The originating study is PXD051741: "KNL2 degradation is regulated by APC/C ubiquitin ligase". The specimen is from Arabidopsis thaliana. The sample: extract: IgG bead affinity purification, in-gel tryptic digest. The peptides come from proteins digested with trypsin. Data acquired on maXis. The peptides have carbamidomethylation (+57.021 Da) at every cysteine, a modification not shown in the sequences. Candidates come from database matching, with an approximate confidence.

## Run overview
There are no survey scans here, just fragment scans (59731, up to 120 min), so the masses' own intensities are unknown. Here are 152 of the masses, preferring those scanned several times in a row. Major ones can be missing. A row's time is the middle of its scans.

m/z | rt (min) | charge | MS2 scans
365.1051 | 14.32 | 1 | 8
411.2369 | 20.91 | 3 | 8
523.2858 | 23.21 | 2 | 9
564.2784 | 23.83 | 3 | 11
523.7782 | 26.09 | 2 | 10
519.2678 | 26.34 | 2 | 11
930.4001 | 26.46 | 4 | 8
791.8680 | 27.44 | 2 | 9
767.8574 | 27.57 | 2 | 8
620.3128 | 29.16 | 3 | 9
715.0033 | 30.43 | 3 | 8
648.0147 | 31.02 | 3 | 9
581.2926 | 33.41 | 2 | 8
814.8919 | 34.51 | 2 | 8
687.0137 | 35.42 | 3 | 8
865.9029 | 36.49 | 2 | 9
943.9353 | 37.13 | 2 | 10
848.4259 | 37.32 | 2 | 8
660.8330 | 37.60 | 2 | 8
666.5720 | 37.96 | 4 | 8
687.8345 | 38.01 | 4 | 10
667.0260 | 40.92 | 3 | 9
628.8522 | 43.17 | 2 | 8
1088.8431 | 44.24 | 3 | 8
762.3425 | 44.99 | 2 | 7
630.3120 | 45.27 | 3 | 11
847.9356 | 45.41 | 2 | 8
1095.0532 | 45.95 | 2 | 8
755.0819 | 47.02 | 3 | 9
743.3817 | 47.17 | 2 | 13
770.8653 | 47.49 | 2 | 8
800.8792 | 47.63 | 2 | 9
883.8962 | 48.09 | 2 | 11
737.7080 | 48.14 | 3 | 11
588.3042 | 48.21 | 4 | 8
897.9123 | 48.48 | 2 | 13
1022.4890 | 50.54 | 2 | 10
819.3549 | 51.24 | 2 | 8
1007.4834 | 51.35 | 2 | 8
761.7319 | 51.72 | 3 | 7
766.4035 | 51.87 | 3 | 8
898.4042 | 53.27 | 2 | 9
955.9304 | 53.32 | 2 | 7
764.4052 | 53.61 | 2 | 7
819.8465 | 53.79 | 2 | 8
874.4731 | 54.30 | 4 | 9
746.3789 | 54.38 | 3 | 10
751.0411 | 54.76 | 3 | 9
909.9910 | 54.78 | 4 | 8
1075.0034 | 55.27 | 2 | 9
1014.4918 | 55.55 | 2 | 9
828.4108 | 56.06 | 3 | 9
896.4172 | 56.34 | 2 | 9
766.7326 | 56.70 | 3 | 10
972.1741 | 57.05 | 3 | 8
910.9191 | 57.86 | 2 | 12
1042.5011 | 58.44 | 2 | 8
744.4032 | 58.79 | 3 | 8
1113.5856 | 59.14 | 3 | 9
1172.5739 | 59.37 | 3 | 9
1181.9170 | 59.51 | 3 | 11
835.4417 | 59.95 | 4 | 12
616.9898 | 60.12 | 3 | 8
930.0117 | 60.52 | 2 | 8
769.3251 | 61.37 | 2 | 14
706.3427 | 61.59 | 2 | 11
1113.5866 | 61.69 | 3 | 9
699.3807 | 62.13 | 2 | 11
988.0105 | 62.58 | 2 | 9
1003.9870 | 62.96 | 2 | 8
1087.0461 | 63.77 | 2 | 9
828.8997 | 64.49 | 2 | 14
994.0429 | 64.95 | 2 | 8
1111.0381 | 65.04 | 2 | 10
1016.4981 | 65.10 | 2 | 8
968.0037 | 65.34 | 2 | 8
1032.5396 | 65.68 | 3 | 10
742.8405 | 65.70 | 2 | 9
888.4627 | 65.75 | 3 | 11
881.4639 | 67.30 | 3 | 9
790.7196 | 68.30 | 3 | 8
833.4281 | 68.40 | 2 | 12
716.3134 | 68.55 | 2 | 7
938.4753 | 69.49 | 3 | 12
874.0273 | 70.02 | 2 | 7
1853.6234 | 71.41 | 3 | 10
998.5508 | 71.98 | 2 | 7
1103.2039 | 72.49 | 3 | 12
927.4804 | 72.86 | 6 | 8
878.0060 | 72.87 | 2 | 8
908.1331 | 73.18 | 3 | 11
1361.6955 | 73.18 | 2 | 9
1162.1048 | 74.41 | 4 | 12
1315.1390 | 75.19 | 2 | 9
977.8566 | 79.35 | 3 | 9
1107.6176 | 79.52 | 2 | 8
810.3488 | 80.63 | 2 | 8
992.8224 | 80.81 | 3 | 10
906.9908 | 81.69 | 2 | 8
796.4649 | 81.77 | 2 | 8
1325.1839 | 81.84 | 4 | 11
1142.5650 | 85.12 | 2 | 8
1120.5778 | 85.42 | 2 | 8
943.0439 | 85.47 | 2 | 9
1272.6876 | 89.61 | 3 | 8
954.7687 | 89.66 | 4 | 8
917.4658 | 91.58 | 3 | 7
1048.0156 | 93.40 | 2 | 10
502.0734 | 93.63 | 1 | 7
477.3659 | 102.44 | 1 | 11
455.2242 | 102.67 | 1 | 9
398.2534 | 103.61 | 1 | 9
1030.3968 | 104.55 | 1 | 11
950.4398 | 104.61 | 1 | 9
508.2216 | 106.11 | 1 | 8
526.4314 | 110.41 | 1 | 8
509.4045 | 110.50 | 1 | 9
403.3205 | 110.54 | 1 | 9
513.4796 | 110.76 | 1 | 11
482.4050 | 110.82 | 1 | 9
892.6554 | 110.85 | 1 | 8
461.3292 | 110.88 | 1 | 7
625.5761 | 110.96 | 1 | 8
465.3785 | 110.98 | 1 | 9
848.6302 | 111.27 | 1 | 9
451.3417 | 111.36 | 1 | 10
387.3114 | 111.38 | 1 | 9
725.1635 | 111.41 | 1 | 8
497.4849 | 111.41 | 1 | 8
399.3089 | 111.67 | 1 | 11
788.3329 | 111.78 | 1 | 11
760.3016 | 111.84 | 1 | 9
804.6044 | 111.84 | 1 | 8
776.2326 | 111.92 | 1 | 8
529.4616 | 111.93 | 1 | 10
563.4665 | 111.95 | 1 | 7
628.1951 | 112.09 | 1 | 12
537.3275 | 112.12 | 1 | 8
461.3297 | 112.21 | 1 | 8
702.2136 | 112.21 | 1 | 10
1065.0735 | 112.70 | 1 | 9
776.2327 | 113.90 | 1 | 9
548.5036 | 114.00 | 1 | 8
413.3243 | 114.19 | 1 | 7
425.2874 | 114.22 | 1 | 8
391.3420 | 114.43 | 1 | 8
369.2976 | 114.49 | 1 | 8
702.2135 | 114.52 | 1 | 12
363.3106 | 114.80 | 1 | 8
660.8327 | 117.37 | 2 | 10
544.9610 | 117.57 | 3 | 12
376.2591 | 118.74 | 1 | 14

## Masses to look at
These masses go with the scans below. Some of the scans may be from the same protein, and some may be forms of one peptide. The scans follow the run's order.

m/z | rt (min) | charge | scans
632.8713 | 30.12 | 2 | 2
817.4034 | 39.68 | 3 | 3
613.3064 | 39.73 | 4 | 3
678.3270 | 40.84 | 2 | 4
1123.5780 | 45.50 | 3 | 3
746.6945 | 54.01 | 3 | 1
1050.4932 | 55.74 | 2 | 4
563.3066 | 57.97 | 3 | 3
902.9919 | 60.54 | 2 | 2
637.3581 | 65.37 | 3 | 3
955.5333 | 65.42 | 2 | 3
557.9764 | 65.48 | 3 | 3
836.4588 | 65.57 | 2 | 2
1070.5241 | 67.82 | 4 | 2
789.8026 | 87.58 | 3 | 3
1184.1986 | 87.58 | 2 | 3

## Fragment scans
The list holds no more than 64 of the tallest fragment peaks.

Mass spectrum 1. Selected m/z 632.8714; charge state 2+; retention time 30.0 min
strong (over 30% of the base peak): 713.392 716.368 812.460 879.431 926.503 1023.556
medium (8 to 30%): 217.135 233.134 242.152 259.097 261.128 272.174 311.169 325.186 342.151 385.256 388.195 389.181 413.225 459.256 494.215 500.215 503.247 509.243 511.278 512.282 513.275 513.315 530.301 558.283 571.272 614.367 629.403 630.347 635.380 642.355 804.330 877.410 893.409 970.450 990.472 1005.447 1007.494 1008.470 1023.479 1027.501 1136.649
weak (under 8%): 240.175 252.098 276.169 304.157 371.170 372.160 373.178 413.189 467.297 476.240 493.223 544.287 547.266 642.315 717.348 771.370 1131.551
Candidates: {"KLPNVAEQLPR": 0.99}
Source protein: Kinase family with ARM repeat domain-containing protein (CTEXP, F4II29)
Fragment ions: y9 (1023.556), y6 (713.392), y7 (812.460), y8 (926.503), y5 (642.355), internal PNV (311.169), y4 (513.315), y9²⁺ (512.282), y3 (385.256), y10 (1136.649), y2 (272.174), internal LPN (325.186)

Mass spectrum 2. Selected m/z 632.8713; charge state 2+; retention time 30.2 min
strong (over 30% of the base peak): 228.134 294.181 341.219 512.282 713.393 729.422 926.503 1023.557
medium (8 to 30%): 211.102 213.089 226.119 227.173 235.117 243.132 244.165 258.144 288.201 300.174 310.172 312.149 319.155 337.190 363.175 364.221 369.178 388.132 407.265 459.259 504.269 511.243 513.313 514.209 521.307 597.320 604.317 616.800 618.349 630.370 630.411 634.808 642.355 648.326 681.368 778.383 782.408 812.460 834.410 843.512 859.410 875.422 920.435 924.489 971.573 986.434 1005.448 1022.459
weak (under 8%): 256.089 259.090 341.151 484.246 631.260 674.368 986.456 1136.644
Same precursor as scan 1 and at about the same time. The peaks in common include that scan's y4, y5, y6, y7, y8, y9, y9²⁺ and y10.
Candidates: {"KLPNVAEQLPR": 0.99}
Source protein: Kinase family with ARM repeat domain-containing protein (CTEXP, F4II29)
Fragment ions: y9 (1023.557), y6 (713.393), y9²⁺ (512.282), y8 (926.503), y7 (812.460), y5 (642.355), y4 (513.313), y10 (1136.644)

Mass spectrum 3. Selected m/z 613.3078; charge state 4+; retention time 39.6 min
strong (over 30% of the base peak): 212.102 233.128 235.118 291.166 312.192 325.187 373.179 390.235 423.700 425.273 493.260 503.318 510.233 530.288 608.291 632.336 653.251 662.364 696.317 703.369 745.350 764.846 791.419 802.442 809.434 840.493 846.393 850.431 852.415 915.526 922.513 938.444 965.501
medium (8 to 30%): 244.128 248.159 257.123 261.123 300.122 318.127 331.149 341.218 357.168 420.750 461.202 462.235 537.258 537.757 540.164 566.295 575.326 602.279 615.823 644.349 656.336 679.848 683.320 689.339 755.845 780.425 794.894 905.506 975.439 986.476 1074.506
Candidates: {"HPNILSFLHSTEVETHDGSTTK": 0.90}
Source protein: Kinase family with ARM repeat domain-containing protein (CTEXP, F4II29)
Fragment ions: y6 (608.291), b7-H2O (791.419), b2 (235.118), y14²⁺ (764.846), b8 (922.513), y13²⁺ (696.317), y5 (493.260), y7 (745.350), y8 (846.393), internal PN (212.102), b6 (662.364), y14³⁺ (510.233), b7 (809.434), y7²⁺ (373.179), y17²⁺ (938.444), internal PNI (325.187), b9²⁺ (530.288), y8²⁺ (423.700), y9 (975.439), y10 (1074.506), y11²⁺ (602.279), internal NIL (341.218), y10²⁺ (537.757), y14-H2O²⁺ (755.845), b6-H2O (644.349), b3-H2O (331.149), y2 (248.159), y18-NH3²⁺ (986.476), internal STE (318.127), b5 (575.326), b12-H2O²⁺ (679.848), b11-NH3²⁺ (615.823)

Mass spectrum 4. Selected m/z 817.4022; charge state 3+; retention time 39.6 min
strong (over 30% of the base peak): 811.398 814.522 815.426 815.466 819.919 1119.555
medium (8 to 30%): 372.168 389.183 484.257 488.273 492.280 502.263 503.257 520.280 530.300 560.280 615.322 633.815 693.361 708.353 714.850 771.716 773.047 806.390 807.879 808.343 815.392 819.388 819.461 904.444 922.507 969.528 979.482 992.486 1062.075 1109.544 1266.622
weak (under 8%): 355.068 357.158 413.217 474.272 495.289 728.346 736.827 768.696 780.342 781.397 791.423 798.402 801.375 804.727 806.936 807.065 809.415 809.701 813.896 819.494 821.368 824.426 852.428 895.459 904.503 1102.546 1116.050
The same neutral mass as scan 3, at another charge and at about the same time. The peaks in common include scan 3's b7, b8 and b9²⁺.
Candidates: {"HPNILSFLHSTEVETHDGSTTK": 0.60}
Source protein: Kinase family with ARM repeat domain-containing protein (CTEXP, F4II29), if the peptide is right
Fragment ions: precursor-H2O³⁺ (811.398), y21³⁺ (771.716), b9²⁺ (530.300), b8 (922.507), b11-H2O²⁺ (615.322), b17²⁺ (979.482), b7 (809.415), b7-H2O (791.423), b8-H2O (904.503)

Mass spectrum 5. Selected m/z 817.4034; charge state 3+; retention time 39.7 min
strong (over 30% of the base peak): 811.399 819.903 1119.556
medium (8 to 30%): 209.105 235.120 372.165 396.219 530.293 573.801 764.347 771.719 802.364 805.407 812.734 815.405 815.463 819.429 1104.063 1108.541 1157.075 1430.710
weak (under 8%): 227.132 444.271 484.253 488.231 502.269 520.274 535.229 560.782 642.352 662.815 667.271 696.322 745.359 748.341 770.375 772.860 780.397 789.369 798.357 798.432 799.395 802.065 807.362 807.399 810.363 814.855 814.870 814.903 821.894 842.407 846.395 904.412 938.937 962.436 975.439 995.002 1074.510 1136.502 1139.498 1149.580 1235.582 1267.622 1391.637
Same neutral mass as scan 3, at another charge and at about the same time. The peaks in common include scan 3's b2, b9²⁺, y7, y8, y9, y10 and y13²⁺.
Candidates: {"HPNILSFLHSTEVETHDGSTTK": 0.90}
Source protein: Kinase family with ARM repeat domain-containing protein (CTEXP, F4II29)
Fragment ions: precursor-H2O³⁺ (811.399), y20²⁺ (1108.541), b2 (235.120), y21³⁺ (771.719), b9²⁺ (530.293), b10²⁺ (573.801), b7-H2O²⁺ (396.219), y21²⁺ (1157.075), y9 (975.439), y13 (1391.637), y13²⁺ (696.322), y10 (1074.510), y8 (846.395), y7 (745.359), y9²⁺ (488.231)

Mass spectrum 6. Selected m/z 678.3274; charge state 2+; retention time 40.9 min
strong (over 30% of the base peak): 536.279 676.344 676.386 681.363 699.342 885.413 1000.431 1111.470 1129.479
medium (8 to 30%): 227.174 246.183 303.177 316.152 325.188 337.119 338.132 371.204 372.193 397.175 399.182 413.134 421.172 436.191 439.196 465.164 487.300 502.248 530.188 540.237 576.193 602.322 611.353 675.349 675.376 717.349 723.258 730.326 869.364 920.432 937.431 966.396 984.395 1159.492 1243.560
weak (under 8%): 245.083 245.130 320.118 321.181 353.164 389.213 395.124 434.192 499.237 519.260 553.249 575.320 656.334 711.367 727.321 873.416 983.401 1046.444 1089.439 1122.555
Candidates: {"LLEN(deam)GEYFQNK": 0.99}
Source protein: Kinase family with ARM repeat domain-containing protein (CTEXP, F4II29)
Fragment ions: y8 (1000.431), y9 (1129.479), y9-H2O (1111.470), y4 (536.279), y5 (699.342), y7 (885.413), b2 (227.174), internal YFQ (439.196), y3-H2O (371.204), y4-NH3 (519.260), y3 (389.213), y8-NH3 (983.401)

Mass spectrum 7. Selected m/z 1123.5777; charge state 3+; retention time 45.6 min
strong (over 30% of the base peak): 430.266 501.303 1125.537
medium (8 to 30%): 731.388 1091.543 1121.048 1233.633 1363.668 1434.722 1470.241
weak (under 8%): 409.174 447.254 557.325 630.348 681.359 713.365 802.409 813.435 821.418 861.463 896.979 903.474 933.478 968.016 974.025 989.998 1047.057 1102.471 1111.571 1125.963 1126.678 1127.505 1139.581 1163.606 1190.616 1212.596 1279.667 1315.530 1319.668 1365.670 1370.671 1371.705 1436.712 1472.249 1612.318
Candidates: {"GKPLEQAPLASSSSAPSLAAAASNATSTATEAPSVK": 0.90}
Source protein: Kinase family with ARM repeat domain-containing protein (CTEXP, F4II29)
Fragment ions: y4 (430.266), y5 (501.303), y15 (1434.722), b32²⁺ (1470.241), y11 (1091.543), y7 (731.388), y14 (1363.668), b27²⁺ (1233.633), y9 (903.474), b29²⁺ (1319.668), y6 (630.348), b19²⁺ (896.979), b18²⁺ (861.463), b25²⁺ (1139.581), b21²⁺ (968.016), b23²⁺ (1047.057)

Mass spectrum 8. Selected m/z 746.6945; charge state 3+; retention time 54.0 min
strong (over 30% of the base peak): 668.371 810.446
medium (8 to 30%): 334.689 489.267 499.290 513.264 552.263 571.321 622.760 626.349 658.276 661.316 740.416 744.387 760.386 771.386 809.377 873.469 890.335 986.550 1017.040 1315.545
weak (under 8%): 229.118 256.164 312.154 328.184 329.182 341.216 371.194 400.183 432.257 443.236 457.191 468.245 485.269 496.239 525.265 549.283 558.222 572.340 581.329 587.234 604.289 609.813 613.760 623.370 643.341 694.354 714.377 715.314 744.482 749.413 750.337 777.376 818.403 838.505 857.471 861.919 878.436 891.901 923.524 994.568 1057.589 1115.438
Candidates: {"TVQSDDEDPWAAIAAPPPTTR": 0.90}
Source protein: Kinase family with ARM repeat domain-containing protein (CTEXP, F4II29)
Fragment ions: y6 (668.371), y8 (810.446), y10-NH3²⁺ (489.267), y6²⁺ (334.689), b12 (1315.545), y12²⁺ (626.349), b8 (890.335), y5 (571.321), b3 (329.182), y9 (923.524), internal AAI (256.164), y10 (994.568), b3-NH3 (312.154)

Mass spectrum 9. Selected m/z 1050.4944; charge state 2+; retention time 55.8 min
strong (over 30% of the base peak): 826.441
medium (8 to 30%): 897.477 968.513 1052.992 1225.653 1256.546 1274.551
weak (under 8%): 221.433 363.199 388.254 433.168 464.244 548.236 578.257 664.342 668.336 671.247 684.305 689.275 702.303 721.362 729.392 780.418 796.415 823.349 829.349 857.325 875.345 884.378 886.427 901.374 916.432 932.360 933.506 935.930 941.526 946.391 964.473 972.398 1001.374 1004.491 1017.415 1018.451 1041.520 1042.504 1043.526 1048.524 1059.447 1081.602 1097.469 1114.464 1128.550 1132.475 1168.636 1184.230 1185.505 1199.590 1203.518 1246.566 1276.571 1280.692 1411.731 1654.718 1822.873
Candidates: {"TEDDDLWGSIAAPPPATTSR": 0.99}
Source protein: Kinase family with ARM repeat domain-containing protein (CTEXP, F4II29)
Fragment ions: y8 (826.441), b12 (1274.551), y10 (968.513), b12-H2O (1256.546), y9 (897.477), y13 (1225.653), b10-H2O (1114.464), y14 (1411.731), y7 (729.392), y12 (1168.636), y4 (464.244), b7 (875.345), b11-H2O (1185.505), y3 (363.199), b11 (1203.518), b8 (932.360), b10 (1132.475), b6-H2O (671.247), b7-H2O (857.325), y11 (1081.602), b9-H2O (1001.374), a12 (1246.566)

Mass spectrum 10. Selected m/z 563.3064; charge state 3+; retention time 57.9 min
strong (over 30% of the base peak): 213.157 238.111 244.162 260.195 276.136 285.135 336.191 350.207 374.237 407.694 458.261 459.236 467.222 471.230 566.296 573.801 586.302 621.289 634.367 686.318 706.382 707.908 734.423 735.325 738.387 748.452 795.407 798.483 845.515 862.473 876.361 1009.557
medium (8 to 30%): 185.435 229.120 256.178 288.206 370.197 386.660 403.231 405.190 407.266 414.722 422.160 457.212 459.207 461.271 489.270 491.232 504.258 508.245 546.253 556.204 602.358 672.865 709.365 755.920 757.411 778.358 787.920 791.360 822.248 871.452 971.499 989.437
Candidates: {"LVDTIHFM(ox)DILNLK": 0.98}
Source protein: Kinase family with ARM repeat domain-containing protein (CTEXP, F4II29)
Fragment ions: y12-CH4SO²⁺ (706.382), y12²⁺ (738.387), y9²⁺ (573.801), y4²⁺ (244.162), y7 (862.473), b2 (213.157), y2 (260.195), y3 (374.237), y8 (1009.557), y13²⁺ (787.920), y13-CH4SO²⁺ (755.920)

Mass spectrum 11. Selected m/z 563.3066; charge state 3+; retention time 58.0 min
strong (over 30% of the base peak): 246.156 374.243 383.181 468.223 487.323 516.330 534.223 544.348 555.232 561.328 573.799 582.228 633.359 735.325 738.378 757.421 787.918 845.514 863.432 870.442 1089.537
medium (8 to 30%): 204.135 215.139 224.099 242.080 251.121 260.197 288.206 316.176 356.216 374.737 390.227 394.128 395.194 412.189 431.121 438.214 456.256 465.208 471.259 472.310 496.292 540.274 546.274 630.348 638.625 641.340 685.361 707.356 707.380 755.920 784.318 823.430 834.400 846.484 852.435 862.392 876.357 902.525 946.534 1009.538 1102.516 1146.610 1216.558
The same precursor as scan 10 and at about the same time. Shared peaks include scan 10's y2, y3, y8, y9²⁺, y12²⁺ and y13²⁺.
Candidates: {"LVDTIHFM(ox)DILNLK": 0.99}
Source protein: Kinase family with ARM repeat domain-containing protein (CTEXP, F4II29)
Fragment ions: y12²⁺ (738.378), y9²⁺ (573.799), y3 (374.243), y13²⁺ (787.918), y4 (487.323), y2 (260.197), y8 (1009.538), y13-CH4SO²⁺ (755.920), y10²⁺ (630.348), y9 (1146.610)

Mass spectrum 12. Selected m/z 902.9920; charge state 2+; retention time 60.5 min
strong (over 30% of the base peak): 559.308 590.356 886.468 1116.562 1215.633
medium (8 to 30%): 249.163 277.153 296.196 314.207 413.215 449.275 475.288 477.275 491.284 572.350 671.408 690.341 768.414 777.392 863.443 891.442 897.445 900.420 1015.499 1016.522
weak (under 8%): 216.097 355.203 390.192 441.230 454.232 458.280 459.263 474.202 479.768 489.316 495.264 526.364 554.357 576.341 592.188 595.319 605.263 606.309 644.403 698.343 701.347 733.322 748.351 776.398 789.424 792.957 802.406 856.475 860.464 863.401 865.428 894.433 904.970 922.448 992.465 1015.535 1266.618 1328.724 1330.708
Candidates: {"VTIYIVTEPVMPLSDK": 0.99}
Source protein: Kinase family with ARM repeat domain-containing protein (CTEXP, F4II29)
Fragment ions: y8 (886.468), y10 (1116.562), y5 (559.308), b5 (590.356), y11 (1215.633), y6 (690.341), b5-H2O (572.350), b6-H2O (671.408), b3-H2O (296.196), a4 (449.275), b3 (314.207), b4 (477.275), internal TIYI (491.284), y9 (1015.499), internal IY (277.153), b4-H2O (459.263), y12 (1328.724), y7 (789.424)

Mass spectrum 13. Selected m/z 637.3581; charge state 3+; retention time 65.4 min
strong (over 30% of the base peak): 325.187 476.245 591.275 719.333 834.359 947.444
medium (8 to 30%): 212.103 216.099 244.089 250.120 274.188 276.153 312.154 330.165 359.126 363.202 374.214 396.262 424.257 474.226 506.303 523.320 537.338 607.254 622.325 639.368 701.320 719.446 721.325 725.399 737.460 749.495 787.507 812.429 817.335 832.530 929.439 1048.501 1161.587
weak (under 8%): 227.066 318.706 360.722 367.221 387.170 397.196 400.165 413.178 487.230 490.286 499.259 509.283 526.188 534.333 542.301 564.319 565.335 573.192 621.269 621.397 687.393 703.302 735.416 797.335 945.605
Candidates: {"ILPNIVVLTIDQDSDVR": 0.99}
Source protein: Kinase family with ARM repeat domain-containing protein (CTEXP, F4II29)
Fragment ions: y7 (834.359), y5 (591.275), internal LPN (325.187), y4 (476.245), y6 (719.333), y8 (947.444), y9 (1048.501), internal PNIV (424.257), internal PN (212.103), y2 (274.188), internal PNIVV (523.320), y6-H2O (701.320), b7 (749.495), internal TID (330.165), y7-NH3 (817.335), internal TID-H2O (312.154), y8-H2O (929.439), y8²⁺ (474.226), b5-NH3 (534.333)

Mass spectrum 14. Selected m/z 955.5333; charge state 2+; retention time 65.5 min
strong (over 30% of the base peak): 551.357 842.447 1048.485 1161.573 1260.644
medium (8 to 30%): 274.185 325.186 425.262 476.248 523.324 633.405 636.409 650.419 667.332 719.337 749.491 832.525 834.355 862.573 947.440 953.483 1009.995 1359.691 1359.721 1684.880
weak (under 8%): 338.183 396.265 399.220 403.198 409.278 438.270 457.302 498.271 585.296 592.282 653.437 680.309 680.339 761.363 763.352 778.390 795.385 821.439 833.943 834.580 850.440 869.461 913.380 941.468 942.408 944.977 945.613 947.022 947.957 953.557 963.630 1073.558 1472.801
The same neutral mass as scan 13, at another charge and at about the same time. Shared peaks include scan 13's b7, y2, y4, y6, y7, y8 and y9.
Candidates: {"ILPNIVVLTIDQDSDVR": 0.99}
Source protein: Kinase family with ARM repeat domain-containing protein (CTEXP, F4II29)
Fragment ions: y15²⁺ (842.447), y11 (1260.644), b5 (551.357), y10 (1161.573), y9 (1048.485), b7 (749.491), y12 (1359.721), y8 (947.440), y7 (834.355), internal PNIVVL (636.409), internal LPN (325.186), b6 (650.419), internal PNIVV (523.324), b8 (862.573), y6 (719.337), b6-NH3 (633.405), y4 (476.248), y2 (274.185), precursor-NH3²⁺ (947.022), b4 (438.270), y15-NH3²⁺ (833.943), b9 (963.630), y13 (1472.801), b9-H2O (945.613), a8 (834.580)

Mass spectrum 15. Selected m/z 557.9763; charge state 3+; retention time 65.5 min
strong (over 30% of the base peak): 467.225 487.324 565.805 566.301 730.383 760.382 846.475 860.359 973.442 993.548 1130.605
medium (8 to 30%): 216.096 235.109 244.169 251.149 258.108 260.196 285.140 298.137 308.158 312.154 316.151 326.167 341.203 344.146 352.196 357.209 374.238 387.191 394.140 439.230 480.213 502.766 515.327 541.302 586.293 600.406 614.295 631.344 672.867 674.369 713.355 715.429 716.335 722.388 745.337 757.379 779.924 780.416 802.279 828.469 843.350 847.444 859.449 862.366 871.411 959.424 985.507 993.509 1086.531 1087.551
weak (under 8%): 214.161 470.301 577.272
Against scan 10, this peptide measures about 15.99 Da lighter. Recurring here: that scan's y2, y3 and y4²⁺. Shifted by that mass, divided by the ion's charge: scan 10's y7 to 846.475, y8 to 993.548, y9²⁺ to 565.805, y12²⁺ to 730.383, y13²⁺ to 779.924.
Candidates: {"LVDTIHFMDILNLK": 0.99}
Source protein: Kinase family with ARM repeat domain-containing protein (CTEXP, F4II29)
Fragment ions: y8 (993.548), y7 (846.475), internal DTIH (467.225), y9²⁺ (565.805), y12²⁺ (730.383), y9 (1130.605), y4 (487.324), y3 (374.238), y2 (260.196), internal TIH (352.196), y5 (600.406), y6 (715.429), internal VDT (316.151), y11²⁺ (672.867), y3-NH3 (357.209), y13²⁺ (779.924), internal VDT-H2O (298.137), y4²⁺ (244.169), y7-H2O (828.469), y4-NH3 (470.301)

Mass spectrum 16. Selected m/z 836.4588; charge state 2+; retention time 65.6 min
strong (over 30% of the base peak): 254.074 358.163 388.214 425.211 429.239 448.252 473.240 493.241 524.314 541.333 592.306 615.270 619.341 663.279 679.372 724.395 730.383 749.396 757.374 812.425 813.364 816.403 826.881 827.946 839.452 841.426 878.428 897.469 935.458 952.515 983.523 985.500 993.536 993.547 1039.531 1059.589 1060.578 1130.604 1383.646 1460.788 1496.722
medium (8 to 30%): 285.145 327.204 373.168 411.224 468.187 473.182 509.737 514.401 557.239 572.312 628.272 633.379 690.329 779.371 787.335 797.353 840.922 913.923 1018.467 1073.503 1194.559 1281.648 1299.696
Same neutral mass as scan 15, in a different charge state and at about the same time. The peaks in common include scan 15's y8, y9 and y12²⁺.
Candidates: {"LVDTIHFMDILNLK": 0.90}
Source protein: Kinase family with ARM repeat domain-containing protein (CTEXP, F4II29)
Fragment ions: y9 (1130.604), b6 (679.372), y8 (993.547), b4 (429.239), b5-H2O (524.314), precursor-NH3²⁺ (827.946), y12²⁺ (730.383), b4-H2O (411.224)

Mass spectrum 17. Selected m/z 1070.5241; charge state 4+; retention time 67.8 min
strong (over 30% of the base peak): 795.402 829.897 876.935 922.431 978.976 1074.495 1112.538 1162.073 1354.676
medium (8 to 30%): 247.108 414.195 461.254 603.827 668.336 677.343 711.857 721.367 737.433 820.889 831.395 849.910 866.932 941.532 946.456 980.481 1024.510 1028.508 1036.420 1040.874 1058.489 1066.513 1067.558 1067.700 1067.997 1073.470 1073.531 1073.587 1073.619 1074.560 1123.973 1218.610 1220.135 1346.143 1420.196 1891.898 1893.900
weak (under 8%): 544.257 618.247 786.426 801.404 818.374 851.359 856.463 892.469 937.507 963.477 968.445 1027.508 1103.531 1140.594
Candidates: {"VSLLQHVDQFGESMSGQIVDEQVYPHVATGFADTSAFLR": 0.90}
Source protein: Kinase family with ARM repeat domain-containing protein (CTEXP, F4II29)
Fragment ions: y21²⁺ (1162.073), b18²⁺ (978.976), y16²⁺ (876.935), y20²⁺ (1112.538), b17²⁺ (922.431), y25²⁺ (1354.676), b15²⁺ (829.897), y15²⁺ (795.402), b13-H2O²⁺ (711.857), y10-H2O (1066.513), b12-H2O²⁺ (668.336), b12²⁺ (677.343), b19²⁺ (1028.508), y25-NH3²⁺ (1346.143), y26²⁺ (1420.196), y22²⁺ (1218.610), b15-H2O²⁺ (820.889), b11-H2O²⁺ (603.827), y20-H2O²⁺ (1103.531), y9 (1027.508)

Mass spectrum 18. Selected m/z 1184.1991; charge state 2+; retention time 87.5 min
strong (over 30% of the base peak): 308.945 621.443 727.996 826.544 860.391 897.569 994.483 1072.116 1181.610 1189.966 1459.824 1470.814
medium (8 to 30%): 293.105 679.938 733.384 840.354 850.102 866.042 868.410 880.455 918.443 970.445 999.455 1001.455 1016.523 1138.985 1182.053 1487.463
Candidates: {"LLPLLASSLEFGSAAAPALTALLK": 0.60}
Source protein: Kinase family with ARM repeat domain-containing protein (CTEXP, F4II29), if the peptide is right
Fragment ions: y8 (826.544), b15 (1470.814), y9 (897.569), b6 (621.443), y15 (1459.824)

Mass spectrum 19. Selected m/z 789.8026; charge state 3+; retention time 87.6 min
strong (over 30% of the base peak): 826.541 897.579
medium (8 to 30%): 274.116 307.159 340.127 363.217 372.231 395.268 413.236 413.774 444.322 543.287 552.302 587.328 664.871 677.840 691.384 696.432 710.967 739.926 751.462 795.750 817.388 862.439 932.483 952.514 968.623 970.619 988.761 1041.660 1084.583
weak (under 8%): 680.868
Candidates: {"LLPLLASSLEFGSAAAPALTALLK": 0.60}
Source protein: Kinase family with ARM repeat domain-containing protein (CTEXP, F4II29), if the peptide is right
Fragment ions: y8 (826.541), y9 (897.579), y8²⁺ (413.774), y10 (968.623), y4 (444.322), internal PLLA (395.268)

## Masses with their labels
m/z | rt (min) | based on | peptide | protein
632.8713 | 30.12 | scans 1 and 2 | KLPNVAEQLPR | CTEXP
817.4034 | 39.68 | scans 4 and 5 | HPNILSFLHSTEVETHDGSTTK | CTEXP
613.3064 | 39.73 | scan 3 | HPNILSFLHSTEVETHDGSTTK | CTEXP
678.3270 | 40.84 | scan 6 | LLEN(deam)GEYFQNK | CTEXP
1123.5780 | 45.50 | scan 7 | GKPLEQAPLASSSSAPSLAAAASNATSTATEAPSVK | CTEXP
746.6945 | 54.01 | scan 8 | TVQSDDEDPWAAIAAPPPTTR | CTEXP
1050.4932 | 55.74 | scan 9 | TEDDDLWGSIAAPPPATTSR | CTEXP
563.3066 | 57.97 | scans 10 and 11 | LVDTIHFM(ox)DILNLK | CTEXP
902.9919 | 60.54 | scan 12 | VTIYIVTEPVMPLSDK | CTEXP
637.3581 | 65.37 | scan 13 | ILPNIVVLTIDQDSDVR | CTEXP
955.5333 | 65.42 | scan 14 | ILPNIVVLTIDQDSDVR | CTEXP
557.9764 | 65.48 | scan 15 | LVDTIHFMDILNLK | CTEXP
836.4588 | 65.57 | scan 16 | LVDTIHFMDILNLK | CTEXP
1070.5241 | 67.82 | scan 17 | VSLLQHVDQFGESMSGQIVDEQVYPHVATGFADTSAFLR | CTEXP
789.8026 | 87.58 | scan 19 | LLPLLASSLEFGSAAAPALTALLK (uncertain) | CTEXP, if the peptide is right
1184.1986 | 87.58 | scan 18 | LLPLLASSLEFGSAAAPALTALLK (uncertain) | CTEXP, if the peptide is right

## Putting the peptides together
- Scans 1, 2, 3, 5, 6, 7, 8, 9, 10, 11, 12, 13, 14, 15, 16 and 17: 10 peptides of Kinase family with ARM repeat domain-containing protein (CTEXP, F4II29). These scans cover residues 78-115, 277-301, 312-322, 383-421, 523-539, 592-627, 721-740 and 747-767 of its 798 residues. Scans 4, 18 and 19 may belong here too.